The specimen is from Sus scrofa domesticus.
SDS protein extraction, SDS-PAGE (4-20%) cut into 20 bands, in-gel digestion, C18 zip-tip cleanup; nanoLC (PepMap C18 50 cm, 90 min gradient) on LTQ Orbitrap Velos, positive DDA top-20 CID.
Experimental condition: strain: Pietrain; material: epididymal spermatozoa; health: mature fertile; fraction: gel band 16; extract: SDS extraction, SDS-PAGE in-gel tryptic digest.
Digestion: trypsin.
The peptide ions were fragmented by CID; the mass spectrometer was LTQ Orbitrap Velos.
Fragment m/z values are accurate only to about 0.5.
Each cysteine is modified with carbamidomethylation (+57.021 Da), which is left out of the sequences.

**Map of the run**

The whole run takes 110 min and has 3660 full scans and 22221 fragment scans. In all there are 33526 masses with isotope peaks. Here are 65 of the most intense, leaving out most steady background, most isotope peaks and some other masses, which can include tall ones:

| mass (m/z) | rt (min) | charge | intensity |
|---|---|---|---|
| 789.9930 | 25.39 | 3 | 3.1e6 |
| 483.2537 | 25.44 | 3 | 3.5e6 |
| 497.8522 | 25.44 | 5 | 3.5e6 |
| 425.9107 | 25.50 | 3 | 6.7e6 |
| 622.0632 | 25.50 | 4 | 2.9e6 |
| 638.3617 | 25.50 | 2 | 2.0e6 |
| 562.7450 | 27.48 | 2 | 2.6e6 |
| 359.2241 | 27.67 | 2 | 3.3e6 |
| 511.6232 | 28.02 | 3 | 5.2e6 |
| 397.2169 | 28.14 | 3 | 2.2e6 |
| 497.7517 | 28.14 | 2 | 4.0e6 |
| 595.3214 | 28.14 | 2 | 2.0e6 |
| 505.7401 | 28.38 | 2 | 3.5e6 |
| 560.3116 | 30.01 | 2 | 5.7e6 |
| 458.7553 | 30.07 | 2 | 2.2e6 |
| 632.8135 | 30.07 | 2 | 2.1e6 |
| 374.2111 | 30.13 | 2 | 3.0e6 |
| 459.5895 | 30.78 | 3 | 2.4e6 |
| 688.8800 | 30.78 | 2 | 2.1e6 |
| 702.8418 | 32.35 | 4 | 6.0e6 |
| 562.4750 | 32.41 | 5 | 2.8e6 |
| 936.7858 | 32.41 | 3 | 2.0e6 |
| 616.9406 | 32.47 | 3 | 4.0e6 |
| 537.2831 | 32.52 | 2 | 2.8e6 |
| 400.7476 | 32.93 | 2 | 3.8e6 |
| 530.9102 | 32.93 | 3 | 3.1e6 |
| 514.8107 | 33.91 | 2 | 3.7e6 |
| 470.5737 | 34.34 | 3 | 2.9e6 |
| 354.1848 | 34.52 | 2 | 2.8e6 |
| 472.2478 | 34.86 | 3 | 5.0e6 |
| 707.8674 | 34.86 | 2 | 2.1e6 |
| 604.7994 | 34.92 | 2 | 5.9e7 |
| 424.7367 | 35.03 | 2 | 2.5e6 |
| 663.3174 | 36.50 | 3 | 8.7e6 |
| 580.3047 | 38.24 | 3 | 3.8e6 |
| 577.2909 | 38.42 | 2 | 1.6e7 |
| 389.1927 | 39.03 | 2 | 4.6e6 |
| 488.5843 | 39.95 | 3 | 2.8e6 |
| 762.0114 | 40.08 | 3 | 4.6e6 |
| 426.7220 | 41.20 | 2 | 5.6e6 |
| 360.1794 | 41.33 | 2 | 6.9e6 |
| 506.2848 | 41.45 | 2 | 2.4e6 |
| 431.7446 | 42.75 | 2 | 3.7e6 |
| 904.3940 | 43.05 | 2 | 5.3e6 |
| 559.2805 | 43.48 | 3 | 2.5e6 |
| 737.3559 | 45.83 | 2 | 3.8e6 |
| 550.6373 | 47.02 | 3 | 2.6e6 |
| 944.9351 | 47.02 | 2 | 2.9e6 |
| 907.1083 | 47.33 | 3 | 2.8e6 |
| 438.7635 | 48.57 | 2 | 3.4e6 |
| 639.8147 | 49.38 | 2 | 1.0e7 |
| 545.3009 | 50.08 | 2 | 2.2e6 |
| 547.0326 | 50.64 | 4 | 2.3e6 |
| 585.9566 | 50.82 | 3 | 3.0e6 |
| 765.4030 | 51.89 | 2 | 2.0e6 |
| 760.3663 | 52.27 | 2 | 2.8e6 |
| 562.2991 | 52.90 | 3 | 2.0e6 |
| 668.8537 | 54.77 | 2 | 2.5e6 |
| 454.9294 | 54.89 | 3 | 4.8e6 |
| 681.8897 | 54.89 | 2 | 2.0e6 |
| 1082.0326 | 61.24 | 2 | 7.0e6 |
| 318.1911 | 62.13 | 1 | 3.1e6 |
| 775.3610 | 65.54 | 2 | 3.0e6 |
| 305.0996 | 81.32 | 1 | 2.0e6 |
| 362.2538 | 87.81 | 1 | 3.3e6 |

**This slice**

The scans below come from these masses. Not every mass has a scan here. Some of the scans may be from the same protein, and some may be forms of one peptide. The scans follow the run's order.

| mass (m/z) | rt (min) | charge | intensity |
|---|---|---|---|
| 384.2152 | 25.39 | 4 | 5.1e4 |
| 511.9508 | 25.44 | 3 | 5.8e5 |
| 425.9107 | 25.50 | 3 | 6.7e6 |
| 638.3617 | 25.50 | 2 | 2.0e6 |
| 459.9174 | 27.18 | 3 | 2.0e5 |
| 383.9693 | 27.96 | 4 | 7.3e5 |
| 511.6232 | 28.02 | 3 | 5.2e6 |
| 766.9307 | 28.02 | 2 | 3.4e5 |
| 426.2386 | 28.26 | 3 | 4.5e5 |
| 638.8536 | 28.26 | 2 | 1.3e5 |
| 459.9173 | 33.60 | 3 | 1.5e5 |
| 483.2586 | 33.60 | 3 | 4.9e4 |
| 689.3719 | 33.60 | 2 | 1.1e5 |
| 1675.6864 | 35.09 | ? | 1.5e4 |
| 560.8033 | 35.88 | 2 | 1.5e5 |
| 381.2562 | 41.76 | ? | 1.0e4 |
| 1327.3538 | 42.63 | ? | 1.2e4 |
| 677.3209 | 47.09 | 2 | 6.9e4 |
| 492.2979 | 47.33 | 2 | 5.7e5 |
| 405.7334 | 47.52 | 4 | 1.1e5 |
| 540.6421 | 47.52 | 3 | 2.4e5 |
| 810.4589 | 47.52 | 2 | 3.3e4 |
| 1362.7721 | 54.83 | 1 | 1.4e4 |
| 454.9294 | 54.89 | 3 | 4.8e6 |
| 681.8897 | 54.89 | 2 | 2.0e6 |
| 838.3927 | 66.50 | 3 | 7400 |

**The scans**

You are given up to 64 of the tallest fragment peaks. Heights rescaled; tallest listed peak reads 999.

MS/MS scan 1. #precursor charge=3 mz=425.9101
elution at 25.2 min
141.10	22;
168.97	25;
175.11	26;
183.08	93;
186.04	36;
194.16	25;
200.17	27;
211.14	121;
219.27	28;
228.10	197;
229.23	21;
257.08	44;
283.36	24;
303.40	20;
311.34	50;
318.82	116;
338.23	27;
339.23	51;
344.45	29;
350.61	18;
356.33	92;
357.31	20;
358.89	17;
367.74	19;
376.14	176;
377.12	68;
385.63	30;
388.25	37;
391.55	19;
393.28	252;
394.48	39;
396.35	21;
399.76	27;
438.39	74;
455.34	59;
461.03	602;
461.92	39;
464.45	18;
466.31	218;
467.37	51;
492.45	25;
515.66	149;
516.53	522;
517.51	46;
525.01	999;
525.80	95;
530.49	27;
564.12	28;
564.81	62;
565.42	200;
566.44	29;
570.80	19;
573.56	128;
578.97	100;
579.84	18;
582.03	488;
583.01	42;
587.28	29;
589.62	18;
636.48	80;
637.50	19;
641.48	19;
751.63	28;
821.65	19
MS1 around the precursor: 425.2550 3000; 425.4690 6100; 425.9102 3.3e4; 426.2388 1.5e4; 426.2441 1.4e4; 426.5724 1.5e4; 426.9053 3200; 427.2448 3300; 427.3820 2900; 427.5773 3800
Shortlist:
* LNQVANAVYKR (confidence 99%)
Ion assignments:
- y1, 175.11
- a2, 200.17
- b2-NH3, 211.14
- b2 or b4(2+), 228.10
- y2, 303.40
- y5(2+), 318.82
- b3-H2O, 338.23
- b3-NH3, 339.23
- b3 or b7(2+), 356.33
- y6(2+), 376.14
- b4, 455.34
- y8(2+), 461.03
- y3, 466.31
- y3 isotope, 467.37
- y9(2+), 525.01
- y4, 565.42
- y4 isotope, 566.44
- y10-NH3(2+), 573.56
- y10(2+), 582.03
- y5, 636.48
- y5 isotope, 637.50

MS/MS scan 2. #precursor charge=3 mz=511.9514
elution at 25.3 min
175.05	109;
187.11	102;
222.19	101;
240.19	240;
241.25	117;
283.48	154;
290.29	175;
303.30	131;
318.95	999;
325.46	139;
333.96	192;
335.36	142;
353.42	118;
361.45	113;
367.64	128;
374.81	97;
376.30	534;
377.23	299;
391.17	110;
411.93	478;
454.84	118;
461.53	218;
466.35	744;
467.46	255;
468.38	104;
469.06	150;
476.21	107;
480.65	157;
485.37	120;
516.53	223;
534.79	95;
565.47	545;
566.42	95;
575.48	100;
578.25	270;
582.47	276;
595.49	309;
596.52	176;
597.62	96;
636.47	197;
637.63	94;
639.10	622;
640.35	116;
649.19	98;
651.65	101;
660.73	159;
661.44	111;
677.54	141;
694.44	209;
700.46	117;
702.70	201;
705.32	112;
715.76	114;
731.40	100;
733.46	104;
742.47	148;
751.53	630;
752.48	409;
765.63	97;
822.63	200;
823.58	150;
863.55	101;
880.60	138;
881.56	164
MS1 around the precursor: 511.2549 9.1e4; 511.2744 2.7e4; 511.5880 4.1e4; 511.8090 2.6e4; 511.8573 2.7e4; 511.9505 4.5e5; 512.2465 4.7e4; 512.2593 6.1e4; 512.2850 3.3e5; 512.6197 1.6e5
Against scan 1, this peptide measures about 258.12 Da heavier. Recurring here: that scan's y2, y3, y4, y5, y5(2+), y6(2+), y8(2+) and y10(2+).
Shortlist:
* EKLNQVAN(+0.98)AVYKR (confidence 98%)
Ion assignments:
- b2-H2O, 240.19
- y4(2+), 283.48
- y2, 303.30
- y5(2+), 318.95
- y6(2+), 376.30
- y7(2+), 411.93
- y8(2+), 461.53
- y3, 466.35
- y3 isotope, 467.46
- b4 or b9(2+), 485.37
- y4, 565.47
- y4 isotope, 566.42
- y10(2+), 582.47
- b5-H2O, 595.49
- y5, 636.47
- y5 isotope, 637.63
- y11(2+), 639.10
- y6, 751.53
- y7, 822.63
- b8-H2O, 880.60

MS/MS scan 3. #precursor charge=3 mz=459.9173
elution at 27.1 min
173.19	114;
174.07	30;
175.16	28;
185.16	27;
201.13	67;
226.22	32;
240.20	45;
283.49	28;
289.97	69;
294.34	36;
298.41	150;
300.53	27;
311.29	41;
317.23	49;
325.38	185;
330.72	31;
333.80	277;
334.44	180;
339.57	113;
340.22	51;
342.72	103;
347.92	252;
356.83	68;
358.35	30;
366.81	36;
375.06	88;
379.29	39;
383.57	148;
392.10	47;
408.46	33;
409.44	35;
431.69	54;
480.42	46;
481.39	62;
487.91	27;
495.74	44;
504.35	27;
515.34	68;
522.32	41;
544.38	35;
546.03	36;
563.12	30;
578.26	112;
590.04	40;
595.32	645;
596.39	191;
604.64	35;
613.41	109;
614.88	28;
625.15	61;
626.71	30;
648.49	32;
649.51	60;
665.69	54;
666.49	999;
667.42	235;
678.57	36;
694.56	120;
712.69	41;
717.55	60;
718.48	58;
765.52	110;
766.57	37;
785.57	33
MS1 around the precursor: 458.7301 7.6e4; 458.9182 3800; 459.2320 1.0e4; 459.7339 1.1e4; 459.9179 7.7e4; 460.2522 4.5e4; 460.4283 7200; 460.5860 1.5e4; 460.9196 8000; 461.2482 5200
Relative to scan 2, this peptide measures about 156.10 Da lighter. Moved by the same mass, divided by the ion's charge: scan 2's y4 to 409.44 (y3 here), y5 to 480.42 (y4 here), y6 to 595.32 (y5 here), y7 to 666.49 (y6 here), y7(2+) to 333.80 (y6(2+) here).
Shortlist:
* EKLNQVAN(+0.98)AVYK (confidence 75%)
Ion assignments:
- y5(2+) or b5-H2O(2+), 298.41
- y6(2+), 333.80
- b6-H2O(2+), 347.92
- y7(2+) or b7-H2O(2+), 383.57
- y3, 409.44
- y4, 480.42
- y5-NH3, 578.26
- y5, 595.32
- b5, 613.41
- y6, 666.49
- y6 isotope, 667.42
- y7, 765.52
- y7 isotope, 766.57

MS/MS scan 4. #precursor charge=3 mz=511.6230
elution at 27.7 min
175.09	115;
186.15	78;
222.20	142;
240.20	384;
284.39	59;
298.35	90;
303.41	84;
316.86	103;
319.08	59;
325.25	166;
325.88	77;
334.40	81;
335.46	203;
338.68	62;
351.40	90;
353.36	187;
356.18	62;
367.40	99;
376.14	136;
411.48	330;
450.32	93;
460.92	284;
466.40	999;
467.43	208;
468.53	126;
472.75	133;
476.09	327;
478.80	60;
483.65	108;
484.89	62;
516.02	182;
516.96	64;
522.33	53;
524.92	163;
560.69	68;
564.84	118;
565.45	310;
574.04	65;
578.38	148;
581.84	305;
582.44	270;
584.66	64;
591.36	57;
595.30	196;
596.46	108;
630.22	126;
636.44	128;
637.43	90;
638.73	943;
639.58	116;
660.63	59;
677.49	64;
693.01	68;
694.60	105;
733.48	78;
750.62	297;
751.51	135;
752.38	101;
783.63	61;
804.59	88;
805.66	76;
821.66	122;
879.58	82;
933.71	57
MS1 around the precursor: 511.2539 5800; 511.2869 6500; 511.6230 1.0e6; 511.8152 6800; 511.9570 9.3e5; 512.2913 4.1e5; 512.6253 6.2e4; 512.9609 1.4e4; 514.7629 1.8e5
Relative to scan 2, this peptide measures about 0.99 Da lighter. The peaks in common include that scan's y2, y3, y4, y5, y5(2+), y6(2+), y7(2+) and y11(2+).
Shortlist:
* EKLNQVANAVYKR (confidence 99%)
Ion assignments:
- y1, 175.09
- b3(2+), 186.15
- b2-H2O, 240.20
- y2, 303.41
- y5(2+), 319.08
- b3-H2O, 353.36
- y6(2+), 376.14
- y7(2+), 411.48
- y8(2+), 460.92
- y3, 466.40
- y3 isotope, 467.43
- b9-H2O(2+), 476.09
- y9(2+), 524.92
- y4, 565.45
- y10(2+), 581.84
- y5, 636.44
- y11(2+), 638.73
- y6-NH3, 733.48
- y6, 750.62
- y6 isotope, 751.51
- b7, 783.63
- y7, 821.66
- b8-H2O, 879.58

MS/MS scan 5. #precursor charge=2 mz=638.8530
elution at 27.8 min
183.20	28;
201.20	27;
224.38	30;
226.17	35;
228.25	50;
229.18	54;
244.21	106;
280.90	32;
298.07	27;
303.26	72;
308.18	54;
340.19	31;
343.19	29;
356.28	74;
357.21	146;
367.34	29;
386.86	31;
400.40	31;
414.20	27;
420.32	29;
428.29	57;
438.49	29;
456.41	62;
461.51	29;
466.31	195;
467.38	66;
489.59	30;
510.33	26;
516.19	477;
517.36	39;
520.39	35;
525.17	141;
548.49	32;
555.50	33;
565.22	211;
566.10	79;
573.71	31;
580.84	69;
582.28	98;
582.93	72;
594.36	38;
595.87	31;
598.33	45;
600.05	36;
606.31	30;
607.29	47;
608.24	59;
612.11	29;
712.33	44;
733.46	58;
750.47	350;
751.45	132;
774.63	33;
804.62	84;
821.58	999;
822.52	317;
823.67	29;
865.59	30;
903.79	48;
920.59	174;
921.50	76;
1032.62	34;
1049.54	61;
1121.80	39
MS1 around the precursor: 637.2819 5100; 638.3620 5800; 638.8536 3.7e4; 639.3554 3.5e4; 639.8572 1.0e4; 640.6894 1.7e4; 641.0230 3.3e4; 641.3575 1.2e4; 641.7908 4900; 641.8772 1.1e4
Against scan 1, this peptide measures about 0.98 Da heavier. Shared peaks include that scan's y2, y3, y4, y9(2+) and y10(2+).
Shortlist:
* LNQ(+0.98)VANAVYKR (confidence 95%)
Ion assignments:
- b2, 228.25
- y2, 303.26
- b3-NH3, 340.19
- b3, 357.21
- a4, 428.29
- b4, 456.41
- y3, 466.31
- y3 isotope, 467.38
- b5-NH3, 510.33
- y9(2+), 525.17
- y4, 565.22
- y4 isotope, 566.10
- y10(2+), 582.28
- b7, 712.33
- y6-NH3, 733.46
- y6, 750.47
- y6 isotope, 751.45
- y7-NH3, 804.62
- y7, 821.58
- y7 isotope, 822.52
- y8, 920.59
- y8 isotope, 921.50
- y9-NH3, 1032.62
- y9, 1049.54

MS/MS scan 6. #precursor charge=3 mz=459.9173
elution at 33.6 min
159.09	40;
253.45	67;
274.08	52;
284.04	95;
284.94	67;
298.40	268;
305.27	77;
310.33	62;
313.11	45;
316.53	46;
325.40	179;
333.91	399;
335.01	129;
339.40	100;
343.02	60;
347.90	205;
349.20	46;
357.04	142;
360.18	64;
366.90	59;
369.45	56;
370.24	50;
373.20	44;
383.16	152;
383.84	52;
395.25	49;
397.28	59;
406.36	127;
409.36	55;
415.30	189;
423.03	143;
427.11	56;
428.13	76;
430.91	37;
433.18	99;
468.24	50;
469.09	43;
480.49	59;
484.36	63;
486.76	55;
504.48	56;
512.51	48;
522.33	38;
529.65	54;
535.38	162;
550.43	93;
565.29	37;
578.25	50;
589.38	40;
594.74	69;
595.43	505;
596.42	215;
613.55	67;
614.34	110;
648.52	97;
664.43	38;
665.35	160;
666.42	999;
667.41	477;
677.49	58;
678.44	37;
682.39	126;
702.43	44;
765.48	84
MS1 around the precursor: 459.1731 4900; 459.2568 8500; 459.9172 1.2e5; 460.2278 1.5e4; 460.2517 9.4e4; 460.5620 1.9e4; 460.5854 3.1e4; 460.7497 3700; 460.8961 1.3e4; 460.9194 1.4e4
Relative to scan 2, the neutral mass is about 156.10 Da lighter. Moved by the same mass, divided by the ion's charge: scan 2's y3 to 310.33 (y2 here), y4 to 409.36 (y3 here), y6 to 595.43 (y5 here), y7 to 666.42 (y6 here), y7(2+) to 333.91 (y6(2+) here).
Shortlist:
* EKLNQVAN(+0.98)AVYK (confidence 98%)
Ion assignments:
- y5(2+) or b5-H2O(2+), 298.40
- y2, 310.33
- y6(2+), 333.91
- b6-H2O(2+), 347.90
- b6(2+), 357.04
- y7(2+) or b7-H2O(2+), 383.16
- y3, 409.36
- y9(2+), 504.48
- y5, 595.43
- y5 isotope, 596.42
- y6, 666.42
- y6 isotope, 667.41
- y7, 765.48

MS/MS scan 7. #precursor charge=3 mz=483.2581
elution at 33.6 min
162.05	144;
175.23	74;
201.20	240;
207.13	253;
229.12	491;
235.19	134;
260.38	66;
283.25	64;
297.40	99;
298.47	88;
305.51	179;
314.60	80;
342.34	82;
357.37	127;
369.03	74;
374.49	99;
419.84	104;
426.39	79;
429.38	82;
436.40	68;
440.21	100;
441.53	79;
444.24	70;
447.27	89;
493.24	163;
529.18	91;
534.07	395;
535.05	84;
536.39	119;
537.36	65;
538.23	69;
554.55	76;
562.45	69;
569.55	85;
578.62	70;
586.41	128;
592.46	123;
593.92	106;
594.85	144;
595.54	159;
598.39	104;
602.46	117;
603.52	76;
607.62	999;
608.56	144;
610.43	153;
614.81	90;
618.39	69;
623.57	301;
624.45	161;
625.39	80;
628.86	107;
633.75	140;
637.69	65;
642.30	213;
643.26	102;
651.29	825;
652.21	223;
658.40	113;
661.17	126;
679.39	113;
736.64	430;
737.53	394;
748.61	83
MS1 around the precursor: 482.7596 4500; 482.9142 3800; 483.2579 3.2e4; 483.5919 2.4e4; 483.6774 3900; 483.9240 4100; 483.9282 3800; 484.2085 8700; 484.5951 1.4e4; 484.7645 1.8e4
Shortlist:
* FSFYRHHVNLK (confidence 99%)
Ion assignments:
- a2, 207.13
- b2, 235.19
- y2, 260.38
- y6(2+) or y3, 374.49
- b6(2+), 419.84
- y8(2+), 534.07
- b9(2+), 594.85
- y9(2+), 607.62
- y5, 610.43
- b10(2+) or y10(2+), 651.29

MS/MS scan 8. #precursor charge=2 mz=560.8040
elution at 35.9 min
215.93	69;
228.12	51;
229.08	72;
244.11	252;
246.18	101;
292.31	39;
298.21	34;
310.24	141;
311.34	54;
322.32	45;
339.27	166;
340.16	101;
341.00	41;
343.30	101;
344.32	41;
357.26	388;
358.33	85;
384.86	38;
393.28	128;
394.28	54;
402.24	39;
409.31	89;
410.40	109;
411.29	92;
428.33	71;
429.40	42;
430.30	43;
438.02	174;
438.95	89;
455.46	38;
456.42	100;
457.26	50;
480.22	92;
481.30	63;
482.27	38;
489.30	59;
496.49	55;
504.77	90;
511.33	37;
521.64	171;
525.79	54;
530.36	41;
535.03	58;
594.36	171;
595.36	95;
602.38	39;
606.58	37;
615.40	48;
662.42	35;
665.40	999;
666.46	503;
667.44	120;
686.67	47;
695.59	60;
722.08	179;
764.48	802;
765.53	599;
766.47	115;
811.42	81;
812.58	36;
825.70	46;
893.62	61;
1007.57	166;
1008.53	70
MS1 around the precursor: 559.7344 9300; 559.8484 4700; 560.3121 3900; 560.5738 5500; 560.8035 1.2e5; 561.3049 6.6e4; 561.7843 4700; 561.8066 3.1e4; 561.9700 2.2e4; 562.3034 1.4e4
Against scan 5, this peptide measures about 156.10 Da lighter. The peaks in common include scan 5's b3 and b4. Moved by the same mass: scan 5's y3 to 310.24 (y2 here), y4 to 409.31 (y3 here), y6 to 594.36 (y5 here), y7 to 665.40 (y6 here), y8 to 764.48 (y7 here).
Shortlist:
* LN(+0.98)QVANAVYK (confidence 55%)
* LNQ(+0.98)VANAVYK (confidence 45%)
The fragments leave the site open.
Ion assignments under the best match:
- b2, 229.08
- y2-H2O, 292.31
- y2, 310.24
- b3-H2O, 339.27
- b3, 357.26
- b3 isotope, 358.33
- y3, 409.31
- a4, 428.33
- b4, 456.42
- y4, 480.22
- y5, 594.36
- y6, 665.40
- y6 isotope, 666.46
- y7, 764.48
- b8, 811.42
- b8 isotope, 812.58
- y9, 1007.57
- y9 isotope, 1008.53

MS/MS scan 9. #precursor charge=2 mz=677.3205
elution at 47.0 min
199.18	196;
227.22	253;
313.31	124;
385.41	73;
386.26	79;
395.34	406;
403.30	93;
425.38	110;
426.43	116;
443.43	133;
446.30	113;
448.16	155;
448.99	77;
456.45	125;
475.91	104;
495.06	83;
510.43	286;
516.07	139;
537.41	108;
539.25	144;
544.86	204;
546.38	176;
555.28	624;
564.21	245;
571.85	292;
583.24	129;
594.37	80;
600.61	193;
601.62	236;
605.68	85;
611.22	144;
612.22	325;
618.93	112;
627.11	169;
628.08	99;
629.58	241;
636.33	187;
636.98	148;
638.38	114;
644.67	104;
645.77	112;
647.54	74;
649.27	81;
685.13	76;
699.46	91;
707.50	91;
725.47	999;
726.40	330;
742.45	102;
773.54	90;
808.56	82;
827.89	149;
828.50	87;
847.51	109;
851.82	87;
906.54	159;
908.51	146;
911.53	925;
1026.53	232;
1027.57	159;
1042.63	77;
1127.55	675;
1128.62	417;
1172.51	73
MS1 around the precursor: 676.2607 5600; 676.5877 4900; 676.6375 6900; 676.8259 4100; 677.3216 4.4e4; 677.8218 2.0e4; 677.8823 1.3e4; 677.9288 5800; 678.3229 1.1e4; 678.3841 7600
Shortlist:
* LLTDWSQDTM(+15.99)K (confidence 99%)
Ion assignments:
- b2, 227.22
- y3, 395.34
- b4-H2O, 425.38
- b4, 443.43
- y7(2+), 456.45
- y4, 510.43
- b5, 629.58
- y5, 638.38
- y6, 725.47
- y6 isotope, 726.40
- y7, 911.53
- y8, 1026.53
- y8 isotope, 1027.57
- b9-H2O, 1042.63
- y9, 1127.55
- y9 isotope, 1128.62

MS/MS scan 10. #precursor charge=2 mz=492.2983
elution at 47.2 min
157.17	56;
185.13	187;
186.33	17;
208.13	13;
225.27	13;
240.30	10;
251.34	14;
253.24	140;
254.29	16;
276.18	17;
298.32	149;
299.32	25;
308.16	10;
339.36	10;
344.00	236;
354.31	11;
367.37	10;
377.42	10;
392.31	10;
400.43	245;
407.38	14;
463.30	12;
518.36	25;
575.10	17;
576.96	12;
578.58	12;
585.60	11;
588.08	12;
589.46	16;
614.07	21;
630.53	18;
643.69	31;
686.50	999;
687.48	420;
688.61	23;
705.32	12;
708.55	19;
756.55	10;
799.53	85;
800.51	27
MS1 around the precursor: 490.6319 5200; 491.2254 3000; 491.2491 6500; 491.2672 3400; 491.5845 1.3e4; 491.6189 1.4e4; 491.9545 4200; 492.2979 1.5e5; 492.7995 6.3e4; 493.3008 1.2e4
Shortlist:
* LAIPAEITR (confidence 99%)
Ion assignments:
- b2, 185.13
- b3, 298.32
- y6(2+), 344.00
- y7(2+), 400.43
- y4, 518.36
- y6, 686.50
- y6 isotope, 687.48
- y7, 799.53
- y7 isotope, 800.51

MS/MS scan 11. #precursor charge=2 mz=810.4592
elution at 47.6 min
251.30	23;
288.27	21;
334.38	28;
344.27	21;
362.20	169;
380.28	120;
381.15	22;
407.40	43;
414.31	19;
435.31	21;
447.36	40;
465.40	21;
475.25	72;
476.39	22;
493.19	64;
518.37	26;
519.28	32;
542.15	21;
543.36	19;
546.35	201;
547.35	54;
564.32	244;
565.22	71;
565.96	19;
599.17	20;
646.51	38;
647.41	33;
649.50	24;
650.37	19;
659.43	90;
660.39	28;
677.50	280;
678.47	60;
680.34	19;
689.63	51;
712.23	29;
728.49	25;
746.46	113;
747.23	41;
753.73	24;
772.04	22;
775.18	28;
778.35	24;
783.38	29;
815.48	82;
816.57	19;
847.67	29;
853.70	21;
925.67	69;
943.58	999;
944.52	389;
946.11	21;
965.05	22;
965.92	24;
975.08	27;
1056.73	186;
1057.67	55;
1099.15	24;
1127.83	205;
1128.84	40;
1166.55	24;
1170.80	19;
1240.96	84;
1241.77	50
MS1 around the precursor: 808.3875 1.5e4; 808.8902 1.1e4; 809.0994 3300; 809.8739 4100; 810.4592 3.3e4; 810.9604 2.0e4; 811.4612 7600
Shortlist:
* ELHLAIPAEITREK (confidence 99%)
Ion assignments:
- b3-H2O, 362.20
- b3, 380.28
- b3 isotope, 381.15
- y3-H2O, 414.31
- a4, 465.40
- b4-H2O, 475.25
- b4-H2O isotope, 476.39
- b5-H2O, 546.35
- b5-H2O isotope, 547.35
- b5, 564.32
- b5 isotope, 565.22
- y5, 646.51
- a6, 649.50
- b6-H2O, 659.43
- b6-H2O isotope, 660.39
- b6, 677.50
- b6 isotope, 678.47
- y12(2+), 689.63
- y8-H2O, 925.67
- y8, 943.58
- y8 isotope, 944.52
- y9, 1056.73
- y9 isotope, 1057.67
- y10, 1127.83
- y10 isotope, 1128.84
- b11-H2O, 1170.80
- y11, 1240.96
- y11 isotope, 1241.77

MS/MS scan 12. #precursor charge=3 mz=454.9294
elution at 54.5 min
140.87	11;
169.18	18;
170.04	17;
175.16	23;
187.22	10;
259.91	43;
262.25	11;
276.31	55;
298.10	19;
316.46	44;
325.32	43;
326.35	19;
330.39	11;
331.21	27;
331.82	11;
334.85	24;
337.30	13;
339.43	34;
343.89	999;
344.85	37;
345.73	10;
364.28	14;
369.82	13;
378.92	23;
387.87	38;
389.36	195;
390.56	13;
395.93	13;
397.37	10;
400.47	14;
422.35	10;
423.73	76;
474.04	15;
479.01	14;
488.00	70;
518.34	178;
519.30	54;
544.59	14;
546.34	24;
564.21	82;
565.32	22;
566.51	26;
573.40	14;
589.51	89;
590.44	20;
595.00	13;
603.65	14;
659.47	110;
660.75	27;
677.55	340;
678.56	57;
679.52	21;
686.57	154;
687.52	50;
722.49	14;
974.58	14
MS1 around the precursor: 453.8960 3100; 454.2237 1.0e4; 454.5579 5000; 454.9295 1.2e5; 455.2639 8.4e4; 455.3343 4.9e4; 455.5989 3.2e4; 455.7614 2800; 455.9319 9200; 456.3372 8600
Compared with scan 11, the neutral mass is about 257.14 Da lighter. Recurring here: scan 11's b5 and b6. Shifted by that mass: scan 11's y5 to 389.36 (y3 here), y8 to 686.57 (y6 here).
Shortlist:
* ELHLAIPAEITR (confidence 99%)
Ion assignments:
- y1, 175.16
- y4(2+), 259.91
- y2, 276.31
- y6-H2O(2+), 334.85
- b6(2+), 339.43
- y6(2+), 343.89
- b7-H2O(2+), 378.92
- b7(2+), 387.87
- y3, 389.36
- b8(2+), 423.73
- b9(2+), 488.00
- y4, 518.34
- y4 isotope, 519.30
- b5-H2O, 546.34
- b5, 564.21
- b5 isotope, 565.32
- y5, 589.51
- y5 isotope, 590.44
- b6-H2O, 659.47
- b6, 677.55
- b6 isotope, 678.56
- y6, 686.57
- y6 isotope, 687.52

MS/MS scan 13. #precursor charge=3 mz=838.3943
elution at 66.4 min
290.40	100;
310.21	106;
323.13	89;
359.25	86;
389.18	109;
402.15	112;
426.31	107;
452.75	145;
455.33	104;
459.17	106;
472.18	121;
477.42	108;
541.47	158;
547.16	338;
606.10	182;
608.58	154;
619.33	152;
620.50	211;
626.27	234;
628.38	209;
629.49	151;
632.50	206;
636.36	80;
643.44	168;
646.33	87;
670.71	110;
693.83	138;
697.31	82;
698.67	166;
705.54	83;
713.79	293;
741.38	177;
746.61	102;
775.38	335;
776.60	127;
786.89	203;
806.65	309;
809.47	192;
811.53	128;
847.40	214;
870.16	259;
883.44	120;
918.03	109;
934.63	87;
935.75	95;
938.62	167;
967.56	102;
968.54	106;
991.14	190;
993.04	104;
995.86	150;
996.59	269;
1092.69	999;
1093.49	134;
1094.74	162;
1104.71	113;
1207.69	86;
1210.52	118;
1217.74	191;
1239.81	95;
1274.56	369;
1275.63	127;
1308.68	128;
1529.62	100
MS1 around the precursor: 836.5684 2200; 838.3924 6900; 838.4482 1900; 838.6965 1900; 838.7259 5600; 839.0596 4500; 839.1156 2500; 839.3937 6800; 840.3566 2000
Shortlist:
* M(+15.99)DQLYQGKMYFPGYFPNELR (confidence 60%)
* MDQLYQGKM(+15.99)YFPGYFPNELR (confidence 25%)
The fragments leave the site open.
Ion assignments under the best match:
- y9(2+), 547.16
- y10(2+), 620.50
- y5, 628.38
- y6, 775.38
- b14(2+), 870.16
- b15-H2O(2+), 934.63
- y7, 938.62
- y9, 1092.69
- b18-H2O(2+), 1104.71
- y10, 1239.81
- b10, 1274.56
- b10 isotope, 1275.63

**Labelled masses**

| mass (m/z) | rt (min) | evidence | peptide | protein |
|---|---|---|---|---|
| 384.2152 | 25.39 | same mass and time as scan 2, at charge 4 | EKLNQVAN(+0.98)AVYKR | IZUMO family member 4 (A0A4X1VU45) |
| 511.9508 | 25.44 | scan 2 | EKLNQVAN(+0.98)AVYKR | IZUMO family member 4 (A0A4X1VU45) |
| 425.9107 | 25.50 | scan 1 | LNQVANAVYKR | IZUMO family member 4 (A0A4X1VU45) |
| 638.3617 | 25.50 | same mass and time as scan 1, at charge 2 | LNQVANAVYKR | IZUMO family member 4 (A0A4X1VU45) |
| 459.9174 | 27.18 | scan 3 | EKLNQVAN(+0.98)AVYK (uncertain) | IZUMO family member 4 (A0A4X1VU45), if the peptide is right |
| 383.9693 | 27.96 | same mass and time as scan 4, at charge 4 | EKLNQVANAVYKR | IZUMO family member 4 (A0A4X1VU45) |
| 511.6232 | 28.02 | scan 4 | EKLNQVANAVYKR | IZUMO family member 4 (A0A4X1VU45) |
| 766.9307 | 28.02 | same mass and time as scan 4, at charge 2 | EKLNQVANAVYKR | IZUMO family member 4 (A0A4X1VU45) |
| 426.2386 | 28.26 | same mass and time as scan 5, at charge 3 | LNQ(+0.98)VANAVYKR | IZUMO family member 4 (A0A4X1VU45) |
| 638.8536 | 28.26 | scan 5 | LNQ(+0.98)VANAVYKR | IZUMO family member 4 (A0A4X1VU45) |
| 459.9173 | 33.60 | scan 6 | EKLNQVAN(+0.98)AVYK | IZUMO family member 4 (A0A4X1VU45) |
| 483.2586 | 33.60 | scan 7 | FSFYRHHVNLK | IZUMO family member 4 (A0A4X1VU45) |
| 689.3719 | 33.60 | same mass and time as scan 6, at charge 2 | EKLNQVAN(+0.98)AVYK | IZUMO family member 4 (A0A4X1VU45) |
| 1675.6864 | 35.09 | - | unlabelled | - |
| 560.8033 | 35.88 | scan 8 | LN(+0.98)QVANAVYK (site uncertain) | IZUMO family member 4 (A0A4X1VU45) |
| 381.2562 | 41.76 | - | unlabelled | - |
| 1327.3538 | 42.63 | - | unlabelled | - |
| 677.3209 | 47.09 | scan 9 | LLTDWSQDTM(+15.99)K | IZUMO family member 4 (A0A4X1VU45) |
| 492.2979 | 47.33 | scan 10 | LAIPAEITR | IZUMO family member 4 (A0A4X1VU45) |
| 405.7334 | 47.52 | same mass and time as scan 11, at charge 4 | ELHLAIPAEITREK | IZUMO family member 4 (A0A4X1VU45) |
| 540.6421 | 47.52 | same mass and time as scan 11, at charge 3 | ELHLAIPAEITREK | IZUMO family member 4 (A0A4X1VU45) |
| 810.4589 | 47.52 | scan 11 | ELHLAIPAEITREK | IZUMO family member 4 (A0A4X1VU45) |
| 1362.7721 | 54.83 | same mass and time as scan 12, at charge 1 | ELHLAIPAEITR | IZUMO family member 4 (A0A4X1VU45) |
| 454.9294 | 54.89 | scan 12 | ELHLAIPAEITR | IZUMO family member 4 (A0A4X1VU45) |
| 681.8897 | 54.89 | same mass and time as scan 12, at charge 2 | ELHLAIPAEITR | IZUMO family member 4 (A0A4X1VU45) |
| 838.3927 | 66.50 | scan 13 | M(+15.99)DQLYQGKMYFPGYFPNELR (site uncertain) | IZUMO family member 4 (A0A4X1VU45) |

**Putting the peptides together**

- Scans 1, 2, 4, 5, 6, 7, 8, 9, 10, 11, 12 and 13: 10 peptides of IZUMO family member 4 (A0A4X1VU45). These scans cover residues 79-89 and 102-157 of its 269 residues. Scan 3 may belong here too.